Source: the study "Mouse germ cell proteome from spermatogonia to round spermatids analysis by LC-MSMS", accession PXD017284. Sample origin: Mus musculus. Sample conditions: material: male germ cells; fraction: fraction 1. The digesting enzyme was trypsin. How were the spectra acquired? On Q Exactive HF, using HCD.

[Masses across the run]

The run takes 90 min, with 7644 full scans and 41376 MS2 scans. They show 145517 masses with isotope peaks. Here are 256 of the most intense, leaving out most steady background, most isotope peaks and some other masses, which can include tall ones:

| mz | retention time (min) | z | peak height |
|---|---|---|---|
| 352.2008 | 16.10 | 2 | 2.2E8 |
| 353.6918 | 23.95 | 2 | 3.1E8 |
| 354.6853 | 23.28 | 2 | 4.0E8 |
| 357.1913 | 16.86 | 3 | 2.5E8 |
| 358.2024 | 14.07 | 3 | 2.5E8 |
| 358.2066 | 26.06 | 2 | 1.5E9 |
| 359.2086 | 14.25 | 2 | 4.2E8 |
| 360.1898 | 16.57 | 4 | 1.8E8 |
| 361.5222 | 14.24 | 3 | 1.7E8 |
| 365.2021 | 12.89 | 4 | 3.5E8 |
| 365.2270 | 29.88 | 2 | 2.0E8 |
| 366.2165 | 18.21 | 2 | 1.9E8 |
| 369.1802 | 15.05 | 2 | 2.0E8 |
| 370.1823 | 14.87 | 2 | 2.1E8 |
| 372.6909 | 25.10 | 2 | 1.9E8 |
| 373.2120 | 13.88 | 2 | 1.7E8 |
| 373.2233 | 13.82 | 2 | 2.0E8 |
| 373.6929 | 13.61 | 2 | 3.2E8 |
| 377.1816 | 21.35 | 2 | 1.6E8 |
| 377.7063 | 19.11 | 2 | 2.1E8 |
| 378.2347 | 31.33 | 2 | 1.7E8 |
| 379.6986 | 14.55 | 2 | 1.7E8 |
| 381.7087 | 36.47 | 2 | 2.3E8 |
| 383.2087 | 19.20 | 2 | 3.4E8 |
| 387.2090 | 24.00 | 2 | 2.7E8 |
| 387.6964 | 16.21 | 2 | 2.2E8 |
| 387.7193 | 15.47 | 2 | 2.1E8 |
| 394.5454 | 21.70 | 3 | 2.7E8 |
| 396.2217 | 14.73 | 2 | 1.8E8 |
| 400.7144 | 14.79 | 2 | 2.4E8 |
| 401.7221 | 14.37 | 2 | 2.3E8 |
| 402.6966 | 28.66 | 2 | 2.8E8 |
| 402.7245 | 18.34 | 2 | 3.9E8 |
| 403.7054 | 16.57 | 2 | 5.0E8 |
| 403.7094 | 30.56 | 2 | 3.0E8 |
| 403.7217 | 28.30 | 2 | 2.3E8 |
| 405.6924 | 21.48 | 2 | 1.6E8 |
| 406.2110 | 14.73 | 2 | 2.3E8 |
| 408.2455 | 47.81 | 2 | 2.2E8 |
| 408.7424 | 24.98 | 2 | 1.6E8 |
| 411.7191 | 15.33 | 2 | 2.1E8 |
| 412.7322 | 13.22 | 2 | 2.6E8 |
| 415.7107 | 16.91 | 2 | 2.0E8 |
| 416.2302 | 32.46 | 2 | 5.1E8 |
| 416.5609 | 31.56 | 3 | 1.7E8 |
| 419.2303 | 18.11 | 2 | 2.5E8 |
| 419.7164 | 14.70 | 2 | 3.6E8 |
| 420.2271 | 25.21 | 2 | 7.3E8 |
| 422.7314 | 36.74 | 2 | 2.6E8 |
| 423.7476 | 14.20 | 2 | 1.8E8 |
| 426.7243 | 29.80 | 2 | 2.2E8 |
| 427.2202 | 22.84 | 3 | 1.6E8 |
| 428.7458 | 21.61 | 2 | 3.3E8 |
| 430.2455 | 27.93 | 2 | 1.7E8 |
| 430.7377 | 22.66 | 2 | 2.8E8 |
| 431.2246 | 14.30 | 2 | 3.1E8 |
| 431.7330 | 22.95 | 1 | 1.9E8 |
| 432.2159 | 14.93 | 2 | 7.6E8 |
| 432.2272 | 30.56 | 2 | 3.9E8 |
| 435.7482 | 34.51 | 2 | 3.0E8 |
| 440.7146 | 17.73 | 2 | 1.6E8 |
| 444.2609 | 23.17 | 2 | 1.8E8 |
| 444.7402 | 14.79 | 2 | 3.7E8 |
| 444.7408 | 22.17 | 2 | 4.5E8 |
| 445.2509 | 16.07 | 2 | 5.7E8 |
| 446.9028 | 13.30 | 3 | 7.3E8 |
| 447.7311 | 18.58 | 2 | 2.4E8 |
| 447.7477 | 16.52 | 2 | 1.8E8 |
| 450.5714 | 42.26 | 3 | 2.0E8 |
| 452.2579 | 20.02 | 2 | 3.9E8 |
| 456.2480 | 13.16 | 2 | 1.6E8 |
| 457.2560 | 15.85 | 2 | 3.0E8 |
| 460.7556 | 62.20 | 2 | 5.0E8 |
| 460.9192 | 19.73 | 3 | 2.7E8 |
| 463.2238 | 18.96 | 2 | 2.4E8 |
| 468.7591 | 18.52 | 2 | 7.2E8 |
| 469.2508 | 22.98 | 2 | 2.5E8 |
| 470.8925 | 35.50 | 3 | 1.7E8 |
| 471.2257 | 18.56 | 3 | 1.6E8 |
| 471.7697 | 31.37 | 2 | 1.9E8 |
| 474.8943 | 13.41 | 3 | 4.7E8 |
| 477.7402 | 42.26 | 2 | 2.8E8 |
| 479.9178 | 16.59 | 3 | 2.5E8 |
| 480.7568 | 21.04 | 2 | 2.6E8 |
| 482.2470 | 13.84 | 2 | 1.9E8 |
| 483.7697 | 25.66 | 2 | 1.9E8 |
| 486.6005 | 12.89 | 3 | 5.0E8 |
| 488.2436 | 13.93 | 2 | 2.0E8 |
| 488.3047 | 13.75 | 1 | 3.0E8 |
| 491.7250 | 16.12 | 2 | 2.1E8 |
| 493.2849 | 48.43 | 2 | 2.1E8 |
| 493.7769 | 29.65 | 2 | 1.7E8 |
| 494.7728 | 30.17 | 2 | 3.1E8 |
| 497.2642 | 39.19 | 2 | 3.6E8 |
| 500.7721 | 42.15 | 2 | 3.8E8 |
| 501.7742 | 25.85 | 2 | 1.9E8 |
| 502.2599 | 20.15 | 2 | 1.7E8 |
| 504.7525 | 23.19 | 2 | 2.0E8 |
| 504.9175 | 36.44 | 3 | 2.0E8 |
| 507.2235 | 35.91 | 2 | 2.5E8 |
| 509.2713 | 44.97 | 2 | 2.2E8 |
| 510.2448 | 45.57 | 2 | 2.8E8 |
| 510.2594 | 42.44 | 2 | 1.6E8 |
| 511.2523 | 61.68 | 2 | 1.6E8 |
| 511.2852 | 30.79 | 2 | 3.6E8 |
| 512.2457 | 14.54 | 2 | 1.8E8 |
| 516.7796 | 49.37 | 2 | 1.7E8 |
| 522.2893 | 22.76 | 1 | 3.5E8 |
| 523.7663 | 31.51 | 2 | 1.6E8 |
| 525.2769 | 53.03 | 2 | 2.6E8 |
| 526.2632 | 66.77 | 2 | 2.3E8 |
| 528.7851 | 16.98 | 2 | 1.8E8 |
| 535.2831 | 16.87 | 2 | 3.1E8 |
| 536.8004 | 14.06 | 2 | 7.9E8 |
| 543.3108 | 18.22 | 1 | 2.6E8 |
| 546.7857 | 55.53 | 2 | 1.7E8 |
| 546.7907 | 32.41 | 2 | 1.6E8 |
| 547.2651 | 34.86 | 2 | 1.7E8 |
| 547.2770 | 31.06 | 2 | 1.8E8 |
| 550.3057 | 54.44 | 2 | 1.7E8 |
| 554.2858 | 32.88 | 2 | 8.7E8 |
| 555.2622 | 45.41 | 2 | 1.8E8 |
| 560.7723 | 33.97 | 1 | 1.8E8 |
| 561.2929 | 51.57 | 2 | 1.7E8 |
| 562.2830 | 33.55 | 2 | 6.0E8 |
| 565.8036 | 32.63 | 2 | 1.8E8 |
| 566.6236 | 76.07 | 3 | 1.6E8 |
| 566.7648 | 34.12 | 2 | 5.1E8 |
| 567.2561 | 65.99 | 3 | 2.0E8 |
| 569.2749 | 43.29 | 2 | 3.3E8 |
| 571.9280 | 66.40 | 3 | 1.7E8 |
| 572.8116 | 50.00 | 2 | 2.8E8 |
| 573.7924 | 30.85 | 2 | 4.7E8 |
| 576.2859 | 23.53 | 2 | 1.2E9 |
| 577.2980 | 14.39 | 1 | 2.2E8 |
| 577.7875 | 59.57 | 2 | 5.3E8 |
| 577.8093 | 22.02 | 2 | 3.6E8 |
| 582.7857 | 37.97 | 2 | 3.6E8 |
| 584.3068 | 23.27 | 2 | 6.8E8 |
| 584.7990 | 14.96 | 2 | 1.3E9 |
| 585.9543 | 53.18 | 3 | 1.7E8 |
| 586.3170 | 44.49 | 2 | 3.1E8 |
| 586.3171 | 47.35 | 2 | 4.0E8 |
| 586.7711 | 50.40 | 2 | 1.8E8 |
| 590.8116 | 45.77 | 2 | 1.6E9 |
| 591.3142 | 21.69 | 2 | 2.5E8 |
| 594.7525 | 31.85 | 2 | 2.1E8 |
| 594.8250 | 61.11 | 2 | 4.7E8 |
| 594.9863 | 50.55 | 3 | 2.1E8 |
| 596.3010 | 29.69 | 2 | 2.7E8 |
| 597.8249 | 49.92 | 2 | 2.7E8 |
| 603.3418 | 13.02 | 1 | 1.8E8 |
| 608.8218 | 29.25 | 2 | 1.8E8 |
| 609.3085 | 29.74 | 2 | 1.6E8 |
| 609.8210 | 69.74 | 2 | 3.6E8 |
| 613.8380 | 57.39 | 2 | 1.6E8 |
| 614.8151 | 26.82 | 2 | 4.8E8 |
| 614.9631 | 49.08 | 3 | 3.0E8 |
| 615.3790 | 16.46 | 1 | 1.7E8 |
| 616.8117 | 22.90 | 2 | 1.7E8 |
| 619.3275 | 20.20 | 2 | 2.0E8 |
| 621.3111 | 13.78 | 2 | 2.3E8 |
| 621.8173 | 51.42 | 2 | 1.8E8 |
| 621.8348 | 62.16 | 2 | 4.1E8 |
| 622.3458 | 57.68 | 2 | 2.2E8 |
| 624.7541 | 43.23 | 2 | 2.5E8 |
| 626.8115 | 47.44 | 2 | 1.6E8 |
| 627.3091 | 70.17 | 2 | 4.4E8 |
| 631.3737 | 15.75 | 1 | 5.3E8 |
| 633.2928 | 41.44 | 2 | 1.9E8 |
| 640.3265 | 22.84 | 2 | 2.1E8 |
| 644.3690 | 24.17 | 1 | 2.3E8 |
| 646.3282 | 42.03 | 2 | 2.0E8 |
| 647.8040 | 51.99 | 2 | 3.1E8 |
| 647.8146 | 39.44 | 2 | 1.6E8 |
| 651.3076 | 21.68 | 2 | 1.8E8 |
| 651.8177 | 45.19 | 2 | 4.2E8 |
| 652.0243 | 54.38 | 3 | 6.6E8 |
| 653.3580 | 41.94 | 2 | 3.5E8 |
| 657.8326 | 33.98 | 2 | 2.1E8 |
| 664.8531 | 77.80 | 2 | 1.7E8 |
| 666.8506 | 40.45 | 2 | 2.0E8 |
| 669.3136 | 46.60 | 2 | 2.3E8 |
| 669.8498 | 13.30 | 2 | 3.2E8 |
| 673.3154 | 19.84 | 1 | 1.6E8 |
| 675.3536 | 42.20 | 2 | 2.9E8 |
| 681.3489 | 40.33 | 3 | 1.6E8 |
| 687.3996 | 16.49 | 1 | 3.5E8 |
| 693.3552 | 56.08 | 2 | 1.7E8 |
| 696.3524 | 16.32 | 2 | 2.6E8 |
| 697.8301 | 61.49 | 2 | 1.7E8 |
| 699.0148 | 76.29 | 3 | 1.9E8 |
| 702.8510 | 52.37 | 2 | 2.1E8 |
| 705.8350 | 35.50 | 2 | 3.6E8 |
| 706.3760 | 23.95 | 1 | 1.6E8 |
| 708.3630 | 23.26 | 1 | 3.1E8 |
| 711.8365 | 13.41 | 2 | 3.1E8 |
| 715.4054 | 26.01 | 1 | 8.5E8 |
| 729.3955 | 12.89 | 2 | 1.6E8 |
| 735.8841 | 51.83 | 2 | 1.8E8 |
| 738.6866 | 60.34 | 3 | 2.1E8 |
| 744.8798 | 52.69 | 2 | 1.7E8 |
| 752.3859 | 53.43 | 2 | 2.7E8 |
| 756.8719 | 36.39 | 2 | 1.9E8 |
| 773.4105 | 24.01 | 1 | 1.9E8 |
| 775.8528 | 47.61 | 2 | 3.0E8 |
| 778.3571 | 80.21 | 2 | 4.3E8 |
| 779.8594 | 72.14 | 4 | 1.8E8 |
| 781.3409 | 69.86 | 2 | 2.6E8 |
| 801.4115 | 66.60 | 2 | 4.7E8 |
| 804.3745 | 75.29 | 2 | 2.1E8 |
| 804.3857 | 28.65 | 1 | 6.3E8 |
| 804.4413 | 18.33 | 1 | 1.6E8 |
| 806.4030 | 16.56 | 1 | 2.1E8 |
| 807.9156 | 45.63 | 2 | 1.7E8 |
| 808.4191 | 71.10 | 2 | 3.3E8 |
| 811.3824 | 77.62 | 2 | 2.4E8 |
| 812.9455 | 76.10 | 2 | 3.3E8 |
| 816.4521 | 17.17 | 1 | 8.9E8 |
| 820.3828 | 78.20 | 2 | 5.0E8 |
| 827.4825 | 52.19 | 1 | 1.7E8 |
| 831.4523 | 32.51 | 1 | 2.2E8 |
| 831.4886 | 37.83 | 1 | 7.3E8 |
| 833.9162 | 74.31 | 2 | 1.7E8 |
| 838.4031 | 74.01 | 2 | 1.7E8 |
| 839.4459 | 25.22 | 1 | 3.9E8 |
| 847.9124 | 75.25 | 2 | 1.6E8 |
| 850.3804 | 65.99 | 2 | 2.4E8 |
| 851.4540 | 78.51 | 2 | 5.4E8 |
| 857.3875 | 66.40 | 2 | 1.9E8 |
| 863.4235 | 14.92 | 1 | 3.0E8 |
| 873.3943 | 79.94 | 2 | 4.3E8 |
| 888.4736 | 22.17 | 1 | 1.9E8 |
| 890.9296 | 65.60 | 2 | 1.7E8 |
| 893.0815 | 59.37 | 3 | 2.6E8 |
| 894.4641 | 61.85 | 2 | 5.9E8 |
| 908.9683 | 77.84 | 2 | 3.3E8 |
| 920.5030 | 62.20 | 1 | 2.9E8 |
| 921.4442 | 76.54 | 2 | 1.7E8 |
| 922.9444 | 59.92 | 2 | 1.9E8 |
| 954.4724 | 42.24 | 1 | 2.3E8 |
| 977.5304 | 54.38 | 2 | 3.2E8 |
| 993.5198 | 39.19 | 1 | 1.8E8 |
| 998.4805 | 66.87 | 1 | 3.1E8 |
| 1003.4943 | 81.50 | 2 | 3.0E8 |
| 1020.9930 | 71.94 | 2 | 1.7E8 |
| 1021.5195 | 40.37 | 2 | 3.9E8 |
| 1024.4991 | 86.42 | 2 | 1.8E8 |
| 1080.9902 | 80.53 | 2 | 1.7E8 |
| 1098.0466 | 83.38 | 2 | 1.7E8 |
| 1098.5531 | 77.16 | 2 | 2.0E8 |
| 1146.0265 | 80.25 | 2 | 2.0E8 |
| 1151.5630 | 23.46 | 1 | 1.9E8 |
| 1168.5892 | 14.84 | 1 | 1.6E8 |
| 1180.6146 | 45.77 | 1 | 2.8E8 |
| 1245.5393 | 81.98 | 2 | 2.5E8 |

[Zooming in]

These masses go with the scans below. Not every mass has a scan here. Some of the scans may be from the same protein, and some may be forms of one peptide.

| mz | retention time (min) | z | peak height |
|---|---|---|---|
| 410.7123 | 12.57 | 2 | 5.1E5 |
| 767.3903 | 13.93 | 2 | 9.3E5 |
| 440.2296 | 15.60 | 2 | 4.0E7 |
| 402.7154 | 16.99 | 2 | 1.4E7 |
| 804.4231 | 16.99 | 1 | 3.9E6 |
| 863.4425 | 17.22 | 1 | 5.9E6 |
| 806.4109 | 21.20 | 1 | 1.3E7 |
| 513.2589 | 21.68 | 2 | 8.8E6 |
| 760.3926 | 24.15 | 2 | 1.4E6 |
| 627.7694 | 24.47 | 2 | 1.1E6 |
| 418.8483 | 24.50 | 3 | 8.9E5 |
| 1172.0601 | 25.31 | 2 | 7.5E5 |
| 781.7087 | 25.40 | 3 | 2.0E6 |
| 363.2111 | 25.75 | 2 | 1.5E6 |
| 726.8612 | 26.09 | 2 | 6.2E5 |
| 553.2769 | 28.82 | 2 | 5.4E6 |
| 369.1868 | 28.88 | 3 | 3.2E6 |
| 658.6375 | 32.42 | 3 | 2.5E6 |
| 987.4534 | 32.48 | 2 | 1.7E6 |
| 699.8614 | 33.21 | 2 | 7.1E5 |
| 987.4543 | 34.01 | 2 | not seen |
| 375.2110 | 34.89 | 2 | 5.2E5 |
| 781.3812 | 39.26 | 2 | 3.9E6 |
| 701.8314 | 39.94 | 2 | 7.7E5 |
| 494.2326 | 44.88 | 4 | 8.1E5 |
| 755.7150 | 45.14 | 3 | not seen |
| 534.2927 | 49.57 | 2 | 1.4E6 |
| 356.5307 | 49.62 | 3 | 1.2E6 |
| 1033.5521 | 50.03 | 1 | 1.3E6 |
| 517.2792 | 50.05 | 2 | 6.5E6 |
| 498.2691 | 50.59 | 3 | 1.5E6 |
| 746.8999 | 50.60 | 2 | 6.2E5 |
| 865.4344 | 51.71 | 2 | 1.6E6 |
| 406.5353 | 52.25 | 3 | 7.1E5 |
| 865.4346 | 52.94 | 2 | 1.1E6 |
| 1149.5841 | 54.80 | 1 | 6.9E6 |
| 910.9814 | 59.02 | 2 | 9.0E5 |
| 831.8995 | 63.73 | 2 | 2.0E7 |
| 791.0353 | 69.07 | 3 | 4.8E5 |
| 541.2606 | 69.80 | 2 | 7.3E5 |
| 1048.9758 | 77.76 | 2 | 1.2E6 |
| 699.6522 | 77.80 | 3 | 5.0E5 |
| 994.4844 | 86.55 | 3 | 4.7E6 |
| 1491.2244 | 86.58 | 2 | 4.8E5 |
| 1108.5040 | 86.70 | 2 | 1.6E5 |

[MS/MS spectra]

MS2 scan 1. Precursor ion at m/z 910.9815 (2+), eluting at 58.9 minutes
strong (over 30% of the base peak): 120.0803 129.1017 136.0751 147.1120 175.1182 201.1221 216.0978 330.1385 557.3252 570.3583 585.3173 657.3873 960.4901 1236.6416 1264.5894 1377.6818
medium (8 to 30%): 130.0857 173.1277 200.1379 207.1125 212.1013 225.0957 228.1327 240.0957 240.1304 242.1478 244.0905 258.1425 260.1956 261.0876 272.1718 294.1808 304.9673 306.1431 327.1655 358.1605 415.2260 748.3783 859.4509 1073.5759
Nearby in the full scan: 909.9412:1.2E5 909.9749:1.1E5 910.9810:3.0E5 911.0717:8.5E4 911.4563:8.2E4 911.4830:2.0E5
Top candidate: KEDLVYLTSDSPNVLK
Probability: 99%
Source protein: tRNA methyltransferase 10 homolog A (Trmt10a, Q8C1Z8)
Fragment assignments: y1-H2O 129.1017, y1-NH3 130.0857, Imm-Y 136.0751, y1 147.1120, internal PN 212.1013, b2-H2O 240.1304, b2 258.1425, y2 260.1956, internal EDL 358.1605, a5 557.3252, y5 570.3583, b5 585.3173, y6 657.3873, b6 748.3783, y8 859.4509, y9 960.4901, y10 1073.5759, y11 1236.6416

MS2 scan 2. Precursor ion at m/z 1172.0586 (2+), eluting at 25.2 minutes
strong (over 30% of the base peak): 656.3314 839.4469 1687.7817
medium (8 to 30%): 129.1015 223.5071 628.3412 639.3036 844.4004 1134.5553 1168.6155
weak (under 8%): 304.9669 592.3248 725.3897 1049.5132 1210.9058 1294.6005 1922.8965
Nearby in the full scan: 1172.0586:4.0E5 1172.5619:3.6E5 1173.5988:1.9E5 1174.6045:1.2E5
Top candidate: KGEQGGVPPQAC[+57.0215]PSTAGETTSGVK
Probability: 60%
Source protein: Translation initiation factor eIF2B subunit delta (Eif2b4, Q61749), if the peptide is right
Fragment assignments: y1-H2O 129.1015, y6 592.3248, a7 628.3412, b7-NH3 639.3036, b7 656.3314, y17 2+ 844.4004, y12 1134.5553, y17 1687.7817

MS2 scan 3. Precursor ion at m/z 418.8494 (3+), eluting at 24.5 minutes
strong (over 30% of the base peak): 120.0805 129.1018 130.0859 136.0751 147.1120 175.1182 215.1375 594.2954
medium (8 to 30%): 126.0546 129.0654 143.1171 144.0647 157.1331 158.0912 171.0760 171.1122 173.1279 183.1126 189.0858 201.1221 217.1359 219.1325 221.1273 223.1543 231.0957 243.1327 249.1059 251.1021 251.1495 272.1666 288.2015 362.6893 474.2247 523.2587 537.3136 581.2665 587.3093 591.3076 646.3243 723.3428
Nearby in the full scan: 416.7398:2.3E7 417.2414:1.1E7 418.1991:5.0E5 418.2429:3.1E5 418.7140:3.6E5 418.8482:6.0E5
Top candidate: DTNDYFNHTK
Probability: 60%
Source protein: tRNA (32-2'-O)-methyltransferase regulator THADA (Thada, A8C756), if the peptide is right
Fragment assignments: Imm-F 120.0805, y1-H2O 129.1018, y1-NH3 130.0859, Imm-Y 136.0751, y1 147.1120, a2 189.0858, y5 646.3243

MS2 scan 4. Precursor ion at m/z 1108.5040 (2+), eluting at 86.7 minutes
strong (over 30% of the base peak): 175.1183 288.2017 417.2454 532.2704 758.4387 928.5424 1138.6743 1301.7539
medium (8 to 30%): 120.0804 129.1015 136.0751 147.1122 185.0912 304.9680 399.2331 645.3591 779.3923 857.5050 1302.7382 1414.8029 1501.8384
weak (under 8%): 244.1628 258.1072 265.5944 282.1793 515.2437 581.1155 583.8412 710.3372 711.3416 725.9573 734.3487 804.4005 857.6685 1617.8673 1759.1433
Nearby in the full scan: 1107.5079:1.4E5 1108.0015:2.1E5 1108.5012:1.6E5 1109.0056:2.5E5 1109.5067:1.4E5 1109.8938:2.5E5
Top candidate: unknown

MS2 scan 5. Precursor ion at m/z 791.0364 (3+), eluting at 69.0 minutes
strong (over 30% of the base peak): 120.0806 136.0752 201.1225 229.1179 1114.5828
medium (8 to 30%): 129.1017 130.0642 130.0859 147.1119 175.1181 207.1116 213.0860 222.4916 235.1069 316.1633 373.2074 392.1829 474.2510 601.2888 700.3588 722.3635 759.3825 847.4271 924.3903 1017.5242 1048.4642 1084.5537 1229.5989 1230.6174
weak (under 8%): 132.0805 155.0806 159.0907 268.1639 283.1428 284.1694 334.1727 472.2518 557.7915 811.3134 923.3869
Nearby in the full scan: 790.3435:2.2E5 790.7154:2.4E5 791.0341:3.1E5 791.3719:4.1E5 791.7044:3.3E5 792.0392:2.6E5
Top candidate: VEYAYSDNSLDPGLFVESTHK
Probability: 99%
Source protein: Max-like protein X (Mlx, O08609)
Fragment assignments: Imm-F 120.0806, y1-H2O 129.1017, y1-NH3 130.0859, Imm-Y 136.0752, y1 147.1119, internal PG 155.0806, a2 201.1225, internal YA-CO 207.1116, internal DP 213.0860, b2 229.1179, internal YA 235.1069, internal PGL 268.1639, y2 284.1694, b3 392.1829, y4 472.2518, y10 2+ 557.7915, y5 601.2888, y6 700.3588, y7 847.4271, y9 1017.5242, y10 1114.5828, y11 1229.5989

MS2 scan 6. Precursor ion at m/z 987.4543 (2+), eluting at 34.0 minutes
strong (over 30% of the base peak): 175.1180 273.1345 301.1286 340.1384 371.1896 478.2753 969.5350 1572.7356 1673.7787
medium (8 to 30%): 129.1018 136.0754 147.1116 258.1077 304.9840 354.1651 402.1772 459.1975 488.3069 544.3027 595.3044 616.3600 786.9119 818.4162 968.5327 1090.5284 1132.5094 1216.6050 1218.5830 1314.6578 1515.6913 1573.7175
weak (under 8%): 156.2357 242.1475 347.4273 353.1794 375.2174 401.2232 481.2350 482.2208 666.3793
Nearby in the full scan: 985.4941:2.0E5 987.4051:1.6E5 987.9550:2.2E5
Top candidate: HYTGPEAQTGNPQN[+0.9840]GFVR
Probability: 90%
Source protein: Probable ATP-dependent RNA helicase DDX20 (Ddx20, Q9JJY4)
Fragment assignments: Imm-Y 136.0754, y1 175.1180, a2 273.1345, b2 301.1286, b3 402.1772, b4 459.1975, y4 478.2753, y7 818.4162, y10 1090.5284, y11 1218.5830, y14 1515.6913, y15 1572.7356, y16 1673.7787

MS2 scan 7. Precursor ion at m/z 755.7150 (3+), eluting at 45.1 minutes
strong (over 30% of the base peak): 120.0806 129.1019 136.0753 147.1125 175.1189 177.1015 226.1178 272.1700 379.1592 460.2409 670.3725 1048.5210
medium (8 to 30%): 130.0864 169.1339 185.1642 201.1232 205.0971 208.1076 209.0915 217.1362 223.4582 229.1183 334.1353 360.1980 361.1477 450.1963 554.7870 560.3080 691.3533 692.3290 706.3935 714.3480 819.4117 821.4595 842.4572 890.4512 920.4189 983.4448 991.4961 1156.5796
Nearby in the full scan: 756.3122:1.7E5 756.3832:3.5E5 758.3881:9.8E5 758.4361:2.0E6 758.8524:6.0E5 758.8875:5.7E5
Top candidate: QPSTAPQPMKEDIATPLPSEK
Probability: 90%
Source protein: Bridge-like lipid transfer protein family member 1 (Bltp1, A2AAE1)
Fragment assignments: y1-H2O 129.1019, y1-NH3 130.0864, y1 147.1125, b2-H2O 208.1076, b2-NH3 209.0915, b2 226.1178, y4 460.2409, y6 670.3725, b7-H2O 692.3290, internal PMKEDI 714.3480, y8 842.4572, b9-H2O 920.4189, b10-H2O 1048.5210

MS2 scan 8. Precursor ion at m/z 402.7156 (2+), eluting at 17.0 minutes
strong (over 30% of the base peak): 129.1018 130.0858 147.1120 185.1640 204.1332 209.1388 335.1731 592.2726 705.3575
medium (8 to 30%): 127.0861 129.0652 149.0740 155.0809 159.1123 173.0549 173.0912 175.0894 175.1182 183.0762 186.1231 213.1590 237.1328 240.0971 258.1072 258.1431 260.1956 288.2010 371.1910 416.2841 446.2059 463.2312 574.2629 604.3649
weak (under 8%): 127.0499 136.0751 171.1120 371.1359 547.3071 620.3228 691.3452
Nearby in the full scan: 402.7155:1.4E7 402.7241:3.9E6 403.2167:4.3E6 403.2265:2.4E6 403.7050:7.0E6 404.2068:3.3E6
Top candidate: VIEQMGK
Probability: 99%
Source protein: ATP-dependent RNA helicase DDX19A (Ddx19a, Q61655)
Fragment assignments: y1-H2O 129.1018, y1-NH3 130.0858, y1 147.1120, a2 185.1640, y2-H2O 186.1231, y2 204.1332, b2 213.1590, internal EQ-H2O 240.0971, internal EQ 258.1072, y3 335.1731, internal IEQ 371.1910, y4-NH3 446.2059, y4 463.2312, y5-H2O 574.2629, y5 592.2726, y6 705.3575

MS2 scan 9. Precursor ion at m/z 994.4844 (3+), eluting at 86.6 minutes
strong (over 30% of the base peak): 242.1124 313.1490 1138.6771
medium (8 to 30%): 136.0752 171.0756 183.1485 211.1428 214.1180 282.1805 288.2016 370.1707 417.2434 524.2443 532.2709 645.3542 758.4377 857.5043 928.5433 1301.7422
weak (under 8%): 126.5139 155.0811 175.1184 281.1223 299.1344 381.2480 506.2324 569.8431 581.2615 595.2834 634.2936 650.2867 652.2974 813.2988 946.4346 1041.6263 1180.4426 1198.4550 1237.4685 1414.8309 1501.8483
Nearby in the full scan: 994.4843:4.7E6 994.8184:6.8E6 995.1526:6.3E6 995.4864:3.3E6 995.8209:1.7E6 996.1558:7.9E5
Top candidate: [+42.0106]-AGAAGPGSGPGAAGGDGDDSLYPIAVLIDELR
Probability: 99%
Source protein: Serine/threonine-protein phosphatase 2A 65 kDa regulatory subunit A beta isoform (Ppp2r1b, Q7TNP2)
Fragment assignments: Imm-Y 136.0752, internal GP 155.0811, b2 171.0756, y1 175.1184, internal PI-CO 183.1485, internal PI 211.1428, a3 214.1180, b3 242.1124, internal PIA 282.1805, y2 288.2016, internal GPGS 299.1344, b4 313.1490, b5 370.1707, internal PIAV 381.2480, y3 417.2434, b7-H2O 506.2324, b7 524.2443, y4 532.2709, y10 2+ 569.8431, y5 645.3542, b9-H2O 650.2867, y6 758.4377, y7 857.5043, y8 928.5433, b13-H2O 946.4346, y9 1041.6263, y10 1138.6771, y11 1301.7422, y12 1414.8309, y13 1501.8483

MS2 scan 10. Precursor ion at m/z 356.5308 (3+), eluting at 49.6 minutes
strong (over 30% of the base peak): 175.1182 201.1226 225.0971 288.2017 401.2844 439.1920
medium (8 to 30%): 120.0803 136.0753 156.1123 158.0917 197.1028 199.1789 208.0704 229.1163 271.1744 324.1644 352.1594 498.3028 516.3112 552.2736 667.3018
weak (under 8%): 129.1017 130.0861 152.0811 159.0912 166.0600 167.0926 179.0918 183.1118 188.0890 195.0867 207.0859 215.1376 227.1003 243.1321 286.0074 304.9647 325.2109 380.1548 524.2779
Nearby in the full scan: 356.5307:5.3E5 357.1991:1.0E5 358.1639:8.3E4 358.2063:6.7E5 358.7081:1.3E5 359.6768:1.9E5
Top candidate: SHVDLDLLR
Probability: 99%
Source protein: ATP-dependent RNA helicase TDRD9 (Tdrd9, Q14BI7)
Fragment assignments: y1-NH3 158.0917, y1 175.1182, a2 197.1028, internal DL-CO 201.1226, b2-H2O 207.0859, b2 225.0971, internal DL 229.1163, y2-NH3 271.1744, y2 288.2017, b3 324.1644, internal HVD 352.1594, y3 401.2844, b4 439.1920, y4-H2O 498.3028, y4 516.3112, a5 524.2779, b5 552.2736, b6 667.3018

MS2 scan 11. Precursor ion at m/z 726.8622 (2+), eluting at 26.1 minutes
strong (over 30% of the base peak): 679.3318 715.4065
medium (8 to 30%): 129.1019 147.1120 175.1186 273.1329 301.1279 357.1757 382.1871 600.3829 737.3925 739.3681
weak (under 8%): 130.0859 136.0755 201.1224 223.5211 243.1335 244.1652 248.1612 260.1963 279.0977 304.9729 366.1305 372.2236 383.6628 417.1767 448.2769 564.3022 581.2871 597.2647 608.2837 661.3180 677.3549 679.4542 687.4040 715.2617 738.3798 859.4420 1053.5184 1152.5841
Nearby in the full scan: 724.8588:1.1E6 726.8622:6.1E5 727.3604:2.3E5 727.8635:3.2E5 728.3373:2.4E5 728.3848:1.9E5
Top candidate: HYVGHGN[+0.9840]AINELK
Probability: 95%
Source protein: Polycomb protein EED (Eed, Q921E6)
Fragment assignments: y1-H2O 129.1019, y1-NH3 130.0859, Imm-Y 136.0755, y1 147.1120, y2 260.1963, a2 273.1329, b2 301.1279, internal INE 357.1757, b3-H2O 382.1871, b7 2+ 383.6628, b11 2+ 597.2647, y6 687.4040, y8 859.4420, y10 1053.5184, y11 1152.5841

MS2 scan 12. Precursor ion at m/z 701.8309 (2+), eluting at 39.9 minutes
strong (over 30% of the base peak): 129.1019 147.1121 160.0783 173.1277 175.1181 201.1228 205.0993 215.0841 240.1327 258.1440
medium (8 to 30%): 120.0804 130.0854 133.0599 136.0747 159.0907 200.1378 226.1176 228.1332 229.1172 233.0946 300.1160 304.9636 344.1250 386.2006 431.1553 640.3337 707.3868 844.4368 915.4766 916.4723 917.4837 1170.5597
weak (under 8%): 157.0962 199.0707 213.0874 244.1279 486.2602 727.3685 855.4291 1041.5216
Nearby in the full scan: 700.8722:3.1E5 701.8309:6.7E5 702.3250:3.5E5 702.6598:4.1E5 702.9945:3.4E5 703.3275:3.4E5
Top candidate: MTESVQSHIGSLN
Probability: 99%
Source protein: Thioredoxin reductase 1, cytoplasmic (Txnrd1, Q9JMH6)
Fragment assignments: y1 133.0599, a2 205.0993, b2-H2O 215.0841, y2-H2O 228.1332, y2-NH3 229.1172, b2 233.0946, internal IGS-H2O 240.1327, internal IGS 258.1440, b3-H2O 344.1250, b4-H2O 431.1553, y5-NH3 486.2602, y6 640.3337, y7 727.3685, y8 855.4291, y10 1041.5216, y11 1170.5597

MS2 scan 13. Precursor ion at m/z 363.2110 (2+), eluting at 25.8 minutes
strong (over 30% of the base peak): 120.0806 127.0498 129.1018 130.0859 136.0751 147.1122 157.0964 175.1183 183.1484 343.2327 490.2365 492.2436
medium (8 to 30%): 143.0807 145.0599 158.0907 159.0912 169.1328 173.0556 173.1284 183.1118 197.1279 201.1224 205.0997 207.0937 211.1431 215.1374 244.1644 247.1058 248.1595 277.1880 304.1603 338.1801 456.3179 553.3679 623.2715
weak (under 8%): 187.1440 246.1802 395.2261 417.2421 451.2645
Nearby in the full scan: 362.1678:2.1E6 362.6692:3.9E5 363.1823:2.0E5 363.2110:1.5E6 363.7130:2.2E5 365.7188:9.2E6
Top candidate: GDPLPVK
Probability: 98%
Source protein: Ropporin-1-like protein (Ropn1l, Q9EQ00)
Fragment assignments: y1-H2O 129.1018, y1-NH3 130.0859, a2 145.0599, y1 147.1122, b2 173.0556, y2 246.1802, y5 2+ 277.1880, y3 343.2327, y4 456.3179, y5 553.3679

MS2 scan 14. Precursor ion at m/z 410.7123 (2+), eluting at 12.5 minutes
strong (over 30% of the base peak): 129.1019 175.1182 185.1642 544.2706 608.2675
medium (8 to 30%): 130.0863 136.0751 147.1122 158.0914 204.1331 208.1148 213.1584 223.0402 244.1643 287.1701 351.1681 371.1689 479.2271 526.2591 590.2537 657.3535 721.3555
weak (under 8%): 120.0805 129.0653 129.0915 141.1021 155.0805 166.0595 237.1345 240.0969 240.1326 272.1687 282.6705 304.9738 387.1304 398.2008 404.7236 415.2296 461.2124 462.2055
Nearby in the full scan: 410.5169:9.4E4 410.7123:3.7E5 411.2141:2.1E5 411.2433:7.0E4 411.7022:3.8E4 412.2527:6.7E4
Compared with scan 8, this peptide measures about 15.99 Da heavier. The peaks in common include that scan's b2, y1 and y2. Shifted by that mass: that scan's y3 to 351.1681, y4 to 479.2271, y5 to 608.2675, y6 to 721.3555.
Top candidate: VIEQM[+15.9949]GK
Probability: 99%
Source protein: ATP-dependent RNA helicase DDX19A (Ddx19a, Q61655)
Fragment assignments: y1-H2O 129.1019, y1-NH3 130.0863, y1 147.1122, a2 185.1642, y2 204.1331, b2 213.1584, y3-CH4SO 287.1701, y3 351.1681, y4-CH4SO 415.2296, y4-H2O 461.2124, y4 479.2271, y5-CH4SO 544.2706, y5-H2O 590.2537, y5 608.2675, y6-CH4SO 657.3535, y6 721.3555

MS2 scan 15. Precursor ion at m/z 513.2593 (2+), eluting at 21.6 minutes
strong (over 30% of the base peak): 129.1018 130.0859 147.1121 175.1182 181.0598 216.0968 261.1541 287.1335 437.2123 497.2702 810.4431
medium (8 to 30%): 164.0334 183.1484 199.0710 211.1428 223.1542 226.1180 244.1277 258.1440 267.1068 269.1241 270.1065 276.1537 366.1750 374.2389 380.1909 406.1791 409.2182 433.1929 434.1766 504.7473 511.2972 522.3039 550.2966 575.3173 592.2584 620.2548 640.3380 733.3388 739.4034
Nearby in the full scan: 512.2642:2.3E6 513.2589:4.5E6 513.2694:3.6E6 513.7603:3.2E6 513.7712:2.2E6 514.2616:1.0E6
Top candidate: QGQHWLEK
Probability: 80%
Source protein: Signal peptidase complex catalytic subunit SEC11A (Sec11a, Q9R0P6), if the peptide is right
Fragment assignments: y1-H2O 129.1018, y1-NH3 130.0859, y1 147.1121, y2-H2O 258.1440, y2 276.1537, b4-H2O 433.1929, b4-NH3 434.1766, prec-NH3 2+ 504.7473, y4 575.3173, b5-NH3 620.2548, b6-NH3 733.3388

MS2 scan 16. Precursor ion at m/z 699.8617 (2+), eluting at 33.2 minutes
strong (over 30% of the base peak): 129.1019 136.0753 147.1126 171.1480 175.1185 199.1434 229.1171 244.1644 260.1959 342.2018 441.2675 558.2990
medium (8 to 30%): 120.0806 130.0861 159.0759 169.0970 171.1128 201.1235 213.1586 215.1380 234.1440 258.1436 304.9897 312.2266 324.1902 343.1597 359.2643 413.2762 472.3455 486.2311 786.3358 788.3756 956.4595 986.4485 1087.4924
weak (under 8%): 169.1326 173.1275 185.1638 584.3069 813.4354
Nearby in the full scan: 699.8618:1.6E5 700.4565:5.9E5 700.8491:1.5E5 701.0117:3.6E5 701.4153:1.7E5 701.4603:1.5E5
Top candidate: VVLTSLGQDHN[+0.9840]SK
Probability: 95%
Source protein: GATOR2 complex protein MIOS (Mios, Q8VE19)
Fragment assignments: y1-H2O 129.1019, y1-NH3 130.0861, y1 147.1126, a2 171.1480, b2 199.1434, y2 234.1440, internal SLG 258.1436, b3 312.2266, b4 413.2762, y4 486.2311, y7 786.3358, y9 986.4485, y10 1087.4924

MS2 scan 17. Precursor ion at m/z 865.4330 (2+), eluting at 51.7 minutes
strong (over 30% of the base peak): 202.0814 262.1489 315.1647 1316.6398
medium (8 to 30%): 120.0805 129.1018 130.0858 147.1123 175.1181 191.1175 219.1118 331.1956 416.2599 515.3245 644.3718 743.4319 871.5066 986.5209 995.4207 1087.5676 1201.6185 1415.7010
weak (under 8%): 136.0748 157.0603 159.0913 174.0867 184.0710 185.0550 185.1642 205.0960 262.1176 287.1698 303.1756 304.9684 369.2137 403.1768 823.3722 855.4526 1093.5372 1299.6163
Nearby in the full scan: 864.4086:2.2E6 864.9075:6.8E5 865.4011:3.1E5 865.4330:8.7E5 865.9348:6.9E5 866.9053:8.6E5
Top candidate: SNLVDNTN[+0.9840]QVEVLQR
Probability: 98%
Source protein: ATP-dependent RNA helicase DDX19A (Ddx19a, Q61655)
Fragment assignments: a2 174.0867, y1 175.1181, b2-H2O 184.0710, b2-NH3 185.0550, b2 202.0814, a3 287.1698, y2 303.1756, b3 315.1647, y3 416.2599, y4 515.3245, y5 644.3718, y6 743.4319, y8 986.5209, y9 1087.5676, y10 1201.6185, y11-NH3 1299.6163, y11 1316.6398, y12 1415.7010

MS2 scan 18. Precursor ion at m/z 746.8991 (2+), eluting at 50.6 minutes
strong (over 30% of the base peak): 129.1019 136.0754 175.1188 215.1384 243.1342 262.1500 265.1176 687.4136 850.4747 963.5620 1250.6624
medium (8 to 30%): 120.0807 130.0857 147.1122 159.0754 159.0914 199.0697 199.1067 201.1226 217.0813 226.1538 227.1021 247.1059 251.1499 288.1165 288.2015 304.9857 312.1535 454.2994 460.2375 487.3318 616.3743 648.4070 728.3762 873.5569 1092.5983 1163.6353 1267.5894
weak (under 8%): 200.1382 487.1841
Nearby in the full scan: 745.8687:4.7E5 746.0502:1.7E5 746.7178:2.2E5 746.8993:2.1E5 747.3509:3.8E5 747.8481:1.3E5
Top candidate: LESAELYAEAIKR
Probability: 99%
Source protein: Large ribosomal subunit protein mL40 (Mrpl40, Q9Z2Q5)
Fragment assignments: Imm-Y 136.0754, internal SA 159.0754, y1 175.1188, internal ES-H2O 199.0697, a2 215.1384, internal ES 217.0813, b2 243.1342, internal ESA 288.1165, b3-H2O 312.1535, y4 487.3318, y5 616.3743, y6 687.4136, y7 850.4747, y8 963.5620, y9 1092.5983, y10 1163.6353, y11 1250.6624

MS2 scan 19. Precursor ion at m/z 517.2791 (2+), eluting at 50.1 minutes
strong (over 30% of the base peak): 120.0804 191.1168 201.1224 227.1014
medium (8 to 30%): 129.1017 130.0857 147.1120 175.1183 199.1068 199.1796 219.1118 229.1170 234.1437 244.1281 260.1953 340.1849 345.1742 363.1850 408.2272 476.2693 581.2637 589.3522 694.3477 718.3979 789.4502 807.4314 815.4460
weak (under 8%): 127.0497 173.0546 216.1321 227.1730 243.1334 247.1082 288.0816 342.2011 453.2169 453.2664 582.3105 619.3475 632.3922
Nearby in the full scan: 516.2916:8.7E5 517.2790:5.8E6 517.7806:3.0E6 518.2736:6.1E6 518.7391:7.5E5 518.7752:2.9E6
Top candidate: FAPELLESK
Probability: 99%
Source protein: DNA replication complex GINS protein SLD5 (Gins4, Q99LZ3)
Fragment assignments: Imm-F 120.0804, y1-H2O 129.1017, y1-NH3 130.0857, y1 147.1120, a2 191.1168, internal PE-CO 199.1068, internal LL-CO 199.1796, y2-H2O 216.1321, b2 219.1118, internal PE 227.1014, internal LL 227.1730, y2 234.1437, internal EL 243.1334, internal PEL 340.1849, y3-H2O 345.1742, y3 363.1850, y7 2+ 408.2272, internal PELL 453.2664, y4 476.2693, internal PELLE 582.3105, y5 589.3522, y6 718.3979, y7 815.4460
Another precursor seems to contribute: DILIQYDR, charge 2, m/z 518.27; its peaks: y1 175.1183, b2 229.1170, b3 342.2011, y4 581.2637, y5 694.3477, y6 807.4314

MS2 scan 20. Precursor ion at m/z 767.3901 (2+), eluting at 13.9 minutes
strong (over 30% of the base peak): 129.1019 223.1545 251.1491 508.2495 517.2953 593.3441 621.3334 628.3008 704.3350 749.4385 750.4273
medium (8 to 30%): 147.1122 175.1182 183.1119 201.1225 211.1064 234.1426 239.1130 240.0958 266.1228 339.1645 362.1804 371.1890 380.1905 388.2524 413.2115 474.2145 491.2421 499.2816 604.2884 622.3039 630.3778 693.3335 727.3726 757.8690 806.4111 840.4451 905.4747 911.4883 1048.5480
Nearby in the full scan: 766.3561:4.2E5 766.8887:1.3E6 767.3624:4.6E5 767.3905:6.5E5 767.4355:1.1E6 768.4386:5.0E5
Top candidate: EVQQHALVHQESK via the M+1 peak
Probability: 99%
Source protein: Zinc finger X-chromosomal protein (Zfx, P17012)
Fragment assignments: y1-H2O 129.1019, y1 147.1122, a2 201.1225, b2-H2O 211.1064, y2 234.1426, b3-H2O 339.1645, y4-NH3 474.2145, y4 491.2421, b5-H2O 604.2884, y5 628.3008, b6 693.3335, y6 727.3726, b7 806.4111, y7 840.4451, b8 905.4747, y8 911.4883, y9 1048.5480

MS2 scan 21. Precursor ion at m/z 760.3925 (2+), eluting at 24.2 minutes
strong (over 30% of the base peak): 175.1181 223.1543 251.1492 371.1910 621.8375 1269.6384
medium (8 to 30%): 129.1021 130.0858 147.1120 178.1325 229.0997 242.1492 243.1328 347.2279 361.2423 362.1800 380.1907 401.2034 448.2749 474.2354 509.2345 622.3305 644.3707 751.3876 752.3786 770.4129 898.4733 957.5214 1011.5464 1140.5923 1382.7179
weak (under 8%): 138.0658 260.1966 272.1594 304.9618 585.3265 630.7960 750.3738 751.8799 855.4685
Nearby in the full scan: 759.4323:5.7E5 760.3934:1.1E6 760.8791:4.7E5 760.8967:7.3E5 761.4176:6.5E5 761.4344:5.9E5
Top candidate: HLEELQANHTSLK
Probability: 99%
Source protein: Coiled-coil domain-containing protein 93 (Ccdc93, Q7TQK5)
Fragment assignments: y1-H2O 129.1021, y1-NH3 130.0858, y1 147.1120, a2 223.1543, internal LQ 242.1492, internal LE 243.1328, b2 251.1492, y2 260.1966, y3 347.2279, b3-H2O 362.1800, internal ELQ 371.1910, b3 380.1907, y4 448.2749, b4 509.2345, y5 585.3265, b11 2+ 630.7960, b6 750.3738, prec-H2O 2+ 751.3876, prec-NH3 2+ 751.8799, y7 770.4129, y8 898.4733, y9 1011.5464, y10 1140.5923, y11 1269.6384, y12 1382.7179

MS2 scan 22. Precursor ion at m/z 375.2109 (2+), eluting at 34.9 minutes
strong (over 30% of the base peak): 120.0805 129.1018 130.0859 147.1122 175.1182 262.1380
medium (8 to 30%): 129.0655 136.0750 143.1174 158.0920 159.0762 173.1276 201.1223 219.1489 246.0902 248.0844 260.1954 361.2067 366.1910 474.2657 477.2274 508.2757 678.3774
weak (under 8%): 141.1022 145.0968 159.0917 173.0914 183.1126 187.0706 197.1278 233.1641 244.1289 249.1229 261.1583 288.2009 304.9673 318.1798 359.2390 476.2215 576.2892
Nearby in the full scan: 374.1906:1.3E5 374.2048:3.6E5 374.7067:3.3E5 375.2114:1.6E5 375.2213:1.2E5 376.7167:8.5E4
Top candidate: AGLFVDK
Probability: 99%
Source protein: Cell surface hyaluronidase (Cemip2, Q5FWI3)
Fragment assignments: Imm-F 120.0805, b2 129.0655, y1-H2O 129.1018, y1-NH3 130.0859, y1 147.1122, internal LF-CO 233.1641, y2-H2O 244.1289, internal LF 261.1583, y2 262.1380, internal GLF 318.1798, y3 361.2067, y4 508.2757, y6 678.3774

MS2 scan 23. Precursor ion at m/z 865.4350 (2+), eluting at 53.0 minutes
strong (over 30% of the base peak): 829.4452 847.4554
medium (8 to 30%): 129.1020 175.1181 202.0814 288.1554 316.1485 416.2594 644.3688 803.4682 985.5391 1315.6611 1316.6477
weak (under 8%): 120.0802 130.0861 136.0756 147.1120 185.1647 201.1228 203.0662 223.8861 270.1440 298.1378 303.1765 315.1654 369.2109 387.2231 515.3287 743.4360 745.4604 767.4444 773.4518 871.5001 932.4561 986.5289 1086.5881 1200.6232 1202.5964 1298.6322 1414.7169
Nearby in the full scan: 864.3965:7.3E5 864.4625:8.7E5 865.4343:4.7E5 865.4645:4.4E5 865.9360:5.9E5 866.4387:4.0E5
The same precursor as scan 17. A modification may sit on another residue here, which would move the fragments between the two sites. The peaks in common include that scan's y1, y2, y3, y4, y5 and y6.
Top candidate: SN[+0.9840]LVDNTNQVEVLQR
Probability: 95%
Source protein: ATP-dependent RNA helicase DDX19A (Ddx19a, Q61655)
Fragment assignments: y1 175.1181, b2 203.0662, a3 288.1554, b3-H2O 298.1378, y2 303.1765, b3 316.1485, y3 416.2594, y4 515.3287, y5 644.3688, y6 743.4360, y7 871.5001, y8 985.5391, y9 1086.5881, y10 1200.6232, y11-NH3 1298.6322, y11 1315.6611, y12 1414.7169

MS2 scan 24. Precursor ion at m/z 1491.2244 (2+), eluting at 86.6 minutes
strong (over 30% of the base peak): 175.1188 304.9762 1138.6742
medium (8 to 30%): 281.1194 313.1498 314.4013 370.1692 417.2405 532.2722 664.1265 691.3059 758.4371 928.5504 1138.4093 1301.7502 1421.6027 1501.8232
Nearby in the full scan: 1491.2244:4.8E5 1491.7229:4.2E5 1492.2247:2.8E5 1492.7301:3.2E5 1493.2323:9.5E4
The same neutral mass as scan 9, in a different charge state and at about the same time. Recurring here: scan 9's b5, y1, y3, y4, y6, y8, y10 and y11.
Top candidate: [+42.0106]-AGAAGPGSGPGAAGGDGDDSLYPIAVLIDELR
Probability: 90%
Source protein: Serine/threonine-protein phosphatase 2A 65 kDa regulatory subunit A beta isoform (Ppp2r1b, Q7TNP2)
Fragment assignments: y1 175.1188, b4 313.1498, b5 370.1692, y3 417.2405, y4 532.2722, y6 758.4371, y8 928.5504, y10 1138.6742, y11 1301.7502

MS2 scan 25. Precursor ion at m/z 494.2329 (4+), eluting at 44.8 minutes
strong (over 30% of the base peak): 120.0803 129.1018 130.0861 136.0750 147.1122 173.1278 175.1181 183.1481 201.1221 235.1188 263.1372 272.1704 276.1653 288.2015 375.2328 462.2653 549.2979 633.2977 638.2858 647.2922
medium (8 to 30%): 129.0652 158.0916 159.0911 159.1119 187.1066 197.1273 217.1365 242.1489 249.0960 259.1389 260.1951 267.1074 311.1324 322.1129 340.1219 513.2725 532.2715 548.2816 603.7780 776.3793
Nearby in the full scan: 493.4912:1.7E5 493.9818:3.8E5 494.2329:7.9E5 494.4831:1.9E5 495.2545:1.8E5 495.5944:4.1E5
Top candidate: EFRPFRDEESMSSVTR via the M+1 peak
Probability: 90%
Source protein: Serine/threonine-protein kinase RIO2 (Riok2, Q9CQS5)
Fragment assignments: Imm-F 120.0803, y1-NH3 158.0916, y1 175.1181, y2-NH3 259.1389, y2 276.1653, y3 375.2328, y4 462.2653, y5-NH3 532.2715, y5 549.2979, b9 2+ 603.7780, b10-H2O 2+ 638.2858, b10 2+ 647.2922

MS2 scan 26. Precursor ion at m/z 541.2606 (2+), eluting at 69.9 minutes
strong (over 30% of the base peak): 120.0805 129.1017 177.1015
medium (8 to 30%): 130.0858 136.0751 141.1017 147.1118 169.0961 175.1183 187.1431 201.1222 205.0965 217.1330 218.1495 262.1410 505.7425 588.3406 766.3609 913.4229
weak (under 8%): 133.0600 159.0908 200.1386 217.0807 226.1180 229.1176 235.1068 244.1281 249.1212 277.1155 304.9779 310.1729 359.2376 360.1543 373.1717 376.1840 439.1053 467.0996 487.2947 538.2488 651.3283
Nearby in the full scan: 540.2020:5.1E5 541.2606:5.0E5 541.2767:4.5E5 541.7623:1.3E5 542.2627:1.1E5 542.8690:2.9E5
Top candidate: SLNTM[+15.9949]KEDK
Probability: 60%
Source protein: Isoform 2 of Golgin subfamily A member 7 (Golga7, Q91W53-2), if the peptide is right
Fragment assignments: y1-H2O 129.1017, y1-NH3 130.0858, y1 147.1118, b2 201.1222, y2-H2O 244.1281, y2 262.1410, y3-H2O 373.1717

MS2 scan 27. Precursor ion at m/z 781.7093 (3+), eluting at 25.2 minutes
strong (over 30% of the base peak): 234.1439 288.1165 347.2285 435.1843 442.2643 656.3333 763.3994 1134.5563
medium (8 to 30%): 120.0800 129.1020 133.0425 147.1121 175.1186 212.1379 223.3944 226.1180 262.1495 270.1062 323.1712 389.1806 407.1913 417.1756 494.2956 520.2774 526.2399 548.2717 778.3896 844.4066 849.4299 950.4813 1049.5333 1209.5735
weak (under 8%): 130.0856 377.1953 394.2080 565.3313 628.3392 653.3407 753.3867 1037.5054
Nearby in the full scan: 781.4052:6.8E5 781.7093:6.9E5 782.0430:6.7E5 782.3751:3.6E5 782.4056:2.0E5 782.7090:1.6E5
Top candidate: KGEQGGVPPQAC[+57.0215]PSTAGETTSGVK
Probability: 90%
Source protein: Translation initiation factor eIF2B subunit delta (Eif2b4, Q61749)
Fragment assignments: y1-H2O 129.1020, y1-NH3 130.0856, Imm-C(cam) 133.0425, y1 147.1121, internal GET-H2O 270.1062, internal GET 288.1165, internal PPQ 323.1712, b8 2+ 377.1953, internal PPQA 394.2080, a7 628.3392, b7 656.3333, b8 753.3867, y8 778.3896, y17 2+ 844.4066, y9 849.4299, y10 950.4813, y11 1037.5054, b11 1049.5333, y12 1134.5563, b12 1209.5735

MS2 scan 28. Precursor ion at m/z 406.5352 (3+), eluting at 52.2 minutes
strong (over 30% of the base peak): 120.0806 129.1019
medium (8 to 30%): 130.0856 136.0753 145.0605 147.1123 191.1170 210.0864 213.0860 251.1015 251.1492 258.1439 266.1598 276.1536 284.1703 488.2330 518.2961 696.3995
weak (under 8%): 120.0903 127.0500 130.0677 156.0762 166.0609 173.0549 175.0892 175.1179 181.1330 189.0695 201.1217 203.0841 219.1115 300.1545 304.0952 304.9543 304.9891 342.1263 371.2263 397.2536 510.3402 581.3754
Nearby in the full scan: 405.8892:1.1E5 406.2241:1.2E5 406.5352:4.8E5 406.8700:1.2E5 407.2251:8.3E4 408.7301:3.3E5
Top candidate: unknown

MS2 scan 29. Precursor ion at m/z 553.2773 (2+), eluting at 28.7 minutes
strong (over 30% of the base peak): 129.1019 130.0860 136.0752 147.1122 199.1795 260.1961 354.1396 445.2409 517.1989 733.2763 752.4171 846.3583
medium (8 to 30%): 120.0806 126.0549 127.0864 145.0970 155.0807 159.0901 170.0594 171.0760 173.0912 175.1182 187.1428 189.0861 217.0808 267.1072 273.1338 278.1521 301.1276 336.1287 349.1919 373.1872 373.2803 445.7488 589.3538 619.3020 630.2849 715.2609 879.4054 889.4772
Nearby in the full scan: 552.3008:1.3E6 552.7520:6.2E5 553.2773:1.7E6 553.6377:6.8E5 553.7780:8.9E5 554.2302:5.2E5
Top candidate: SEHYSELIK
Probability: 99%
Source protein: tRNA methyltransferase 10 homolog A (Trmt10a, Q8C1Z8)
Fragment assignments: y1-H2O 129.1019, y1-NH3 130.0860, Imm-Y 136.0752, y1 147.1122, a2 189.0861, b2 217.0808, y2 260.1961, internal EH 267.1072, internal HY-CO 273.1338, internal HY 301.1276, b3-H2O 336.1287, b3 354.1396, y3 373.2803, y7 2+ 445.2409, b4 517.1989, y5 589.3538, b6-H2O 715.2609, b6 733.2763, y6 752.4171, b7 846.3583, y7 889.4772

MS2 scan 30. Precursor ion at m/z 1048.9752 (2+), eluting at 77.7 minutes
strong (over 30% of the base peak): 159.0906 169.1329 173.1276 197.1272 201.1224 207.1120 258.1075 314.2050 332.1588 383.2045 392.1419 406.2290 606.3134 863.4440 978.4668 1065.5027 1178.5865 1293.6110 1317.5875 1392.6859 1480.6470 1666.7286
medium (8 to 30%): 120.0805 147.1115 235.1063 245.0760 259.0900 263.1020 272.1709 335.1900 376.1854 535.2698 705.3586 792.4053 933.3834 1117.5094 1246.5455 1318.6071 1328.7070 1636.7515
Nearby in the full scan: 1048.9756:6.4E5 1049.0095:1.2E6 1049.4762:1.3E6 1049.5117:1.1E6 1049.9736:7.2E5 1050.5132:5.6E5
Top candidate: SFPVWYAEALRDEEQQE
Probability: 99%
Source protein: MAGE family member A10 (Magea10, A2AMW4)
Fragment assignments: Imm-F 120.0805, Imm-W 159.0906, a2 207.1120, b2 235.1063, y2-H2O 258.1075, y2-NH3 259.0900, b3 332.1588, internal PVW 383.2045, y7 933.3834, y9 1117.5094, y10 1246.5455, y11 1317.5875, y12 1480.6470, y13 1666.7286

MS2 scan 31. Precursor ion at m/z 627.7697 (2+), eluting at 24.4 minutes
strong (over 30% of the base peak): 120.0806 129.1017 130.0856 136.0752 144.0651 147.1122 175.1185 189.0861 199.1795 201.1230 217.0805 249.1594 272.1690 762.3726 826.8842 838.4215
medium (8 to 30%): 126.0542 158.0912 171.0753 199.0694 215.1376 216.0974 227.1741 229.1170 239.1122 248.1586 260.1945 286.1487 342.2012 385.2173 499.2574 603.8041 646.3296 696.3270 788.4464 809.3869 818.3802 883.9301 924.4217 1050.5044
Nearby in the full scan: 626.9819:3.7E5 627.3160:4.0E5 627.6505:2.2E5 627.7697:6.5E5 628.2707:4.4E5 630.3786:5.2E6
Top candidate: DTNDYFNHTK
Probability: 99%
Source protein: tRNA (32-2'-O)-methyltransferase regulator THADA (Thada, A8C756)
Fragment assignments: Imm-F 120.0806, y1-H2O 129.1017, y1-NH3 130.0856, Imm-Y 136.0752, y1 147.1122, a2 189.0861, b2-H2O 199.0694, b2 217.0805, y2 248.1586, y3 385.2173, y4 499.2574, y5 646.3296, y6 809.3869, y7 924.4217

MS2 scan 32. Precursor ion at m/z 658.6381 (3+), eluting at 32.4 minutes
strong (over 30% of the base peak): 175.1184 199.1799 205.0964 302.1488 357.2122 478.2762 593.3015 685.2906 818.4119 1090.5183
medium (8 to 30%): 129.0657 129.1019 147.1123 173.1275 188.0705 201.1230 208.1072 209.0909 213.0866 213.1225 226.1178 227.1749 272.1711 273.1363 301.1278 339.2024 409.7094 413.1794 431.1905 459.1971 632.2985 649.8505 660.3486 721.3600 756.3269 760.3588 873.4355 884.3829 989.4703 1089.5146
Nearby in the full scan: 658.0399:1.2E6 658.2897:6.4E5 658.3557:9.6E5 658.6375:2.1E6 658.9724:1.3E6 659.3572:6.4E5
Same neutral mass as scan 6, at another charge, but 2 min earlier. The peaks in common include scan 6's b2, b4, y1, y4, y7 and y10.
Top candidate: HYTGPEAQTGNPQN[+0.9840]GFVR
Probability: 99%
Source protein: Probable ATP-dependent RNA helicase DDX20 (Ddx20, Q9JJY4)
Fragment assignments: y1 175.1184, a2 273.1363, b2 301.1278, y7 2+ 409.7094, b4 459.1971, y4 478.2762, y5 593.3015, b6 685.2906, y6 721.3600, b7 756.3269, y7 818.4119, b8 884.3829, y9 989.4703, y10 1090.5183

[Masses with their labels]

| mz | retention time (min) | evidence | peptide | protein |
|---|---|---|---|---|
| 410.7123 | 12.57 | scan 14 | VIEQM[+15.9949]GK | Ddx19a |
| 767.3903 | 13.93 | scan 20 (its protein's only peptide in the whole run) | EVQQHALVHQESK via the M+1 peak | Zfx (rests on one peptide) |
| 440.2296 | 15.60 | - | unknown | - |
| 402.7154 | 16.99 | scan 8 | VIEQMGK | Ddx19a |
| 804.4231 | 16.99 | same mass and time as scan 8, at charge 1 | VIEQMGK | Ddx19a |
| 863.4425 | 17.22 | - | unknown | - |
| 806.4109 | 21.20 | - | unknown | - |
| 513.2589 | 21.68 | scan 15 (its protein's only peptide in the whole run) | QGQHWLEK (uncertain) | Sec11a, if the peptide is right (rests on one peptide) |
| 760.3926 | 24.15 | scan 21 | HLEELQANHTSLK | Ccdc93 |
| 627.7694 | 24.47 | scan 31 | DTNDYFNHTK | Thada |
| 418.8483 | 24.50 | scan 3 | DTNDYFNHTK (uncertain) | Thada, if the peptide is right |
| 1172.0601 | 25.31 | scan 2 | KGEQGGVPPQAC[+57.0215]PSTAGETTSGVK (uncertain) | Eif2b4, if the peptide is right |
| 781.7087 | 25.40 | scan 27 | KGEQGGVPPQAC[+57.0215]PSTAGETTSGVK | Eif2b4 |
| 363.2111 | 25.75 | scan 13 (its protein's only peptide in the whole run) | GDPLPVK | Ropn1l (rests on one peptide) |
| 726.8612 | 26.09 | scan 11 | HYVGHGN[+0.9840]AINELK | Eed |
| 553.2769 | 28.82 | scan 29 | SEHYSELIK | Trmt10a |
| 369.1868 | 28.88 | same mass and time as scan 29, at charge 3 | SEHYSELIK | Trmt10a |
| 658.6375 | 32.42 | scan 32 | HYTGPEAQTGNPQN[+0.9840]GFVR | Ddx20 |
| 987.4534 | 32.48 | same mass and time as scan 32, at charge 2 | HYTGPEAQTGNPQN[+0.9840]GFVR | Ddx20 |
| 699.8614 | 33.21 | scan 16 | VVLTSLGQDHN[+0.9840]SK | Mios |
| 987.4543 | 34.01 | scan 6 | HYTGPEAQTGNPQN[+0.9840]GFVR | Ddx20 |
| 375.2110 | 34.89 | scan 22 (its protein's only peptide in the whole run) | AGLFVDK | Cemip2 (rests on one peptide) |
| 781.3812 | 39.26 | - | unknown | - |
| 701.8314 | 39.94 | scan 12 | MTESVQSHIGSLN | Txnrd1 |
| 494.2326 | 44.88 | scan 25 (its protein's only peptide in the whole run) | EFRPFRDEESMSSVTR via the M+1 peak | Riok2 (rests on one peptide) |
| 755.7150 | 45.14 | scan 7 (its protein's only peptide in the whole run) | QPSTAPQPMKEDIATPLPSEK | Bltp1 (rests on one peptide) |
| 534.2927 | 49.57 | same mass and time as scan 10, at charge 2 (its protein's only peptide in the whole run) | SHVDLDLLR | Tdrd9 (rests on one peptide) |
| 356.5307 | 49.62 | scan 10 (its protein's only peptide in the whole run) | SHVDLDLLR | Tdrd9 (rests on one peptide) |
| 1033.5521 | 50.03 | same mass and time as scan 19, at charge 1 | FAPELLESK | Gins4 |
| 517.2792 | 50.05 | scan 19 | FAPELLESK | Gins4 |
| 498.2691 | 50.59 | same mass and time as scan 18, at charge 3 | LESAELYAEAIKR | Mrpl40 |
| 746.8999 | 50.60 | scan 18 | LESAELYAEAIKR | Mrpl40 |
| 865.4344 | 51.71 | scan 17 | SNLVDNTN[+0.9840]QVEVLQR | Ddx19a |
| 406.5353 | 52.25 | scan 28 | unknown | - |
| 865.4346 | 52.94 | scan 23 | SN[+0.9840]LVDNTNQVEVLQR | Ddx19a |
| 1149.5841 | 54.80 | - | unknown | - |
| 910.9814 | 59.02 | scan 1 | KEDLVYLTSDSPNVLK | Trmt10a |
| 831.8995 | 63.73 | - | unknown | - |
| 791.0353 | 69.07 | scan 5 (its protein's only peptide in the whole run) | VEYAYSDNSLDPGLFVESTHK | Mlx (rests on one peptide) |
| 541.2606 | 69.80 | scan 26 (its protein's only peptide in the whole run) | SLNTM[+15.9949]KEDK (uncertain) | Golga7, if the peptide is right (rests on one peptide) |
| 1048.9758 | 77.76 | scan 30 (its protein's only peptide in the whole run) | SFPVWYAEALRDEEQQE | Magea10 (rests on one peptide) |
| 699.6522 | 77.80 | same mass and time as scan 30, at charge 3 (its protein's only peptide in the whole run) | SFPVWYAEALRDEEQQE | Magea10 (rests on one peptide) |
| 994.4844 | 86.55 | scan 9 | [+42.0106]-AGAAGPGSGPGAAGGDGDDSLYPIAVLIDELR | Ppp2r1b |
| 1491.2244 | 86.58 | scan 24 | [+42.0106]-AGAAGPGSGPGAAGGDGDDSLYPIAVLIDELR | Ppp2r1b |
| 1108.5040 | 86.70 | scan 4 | unknown | - |

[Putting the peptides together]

- Scans 1 and 29: 2 peptides of tRNA methyltransferase 10 homolog A (Trmt10a, Q8C1Z8). These scans cover residues 170-194 of its 328 residues.
- Scans 8, 14, 17 and 23: 2 peptides of ATP-dependent RNA helicase DDX19A (Ddx19a, Q61655). These scans cover residues 67-81 and 180-186 of its 478 residues.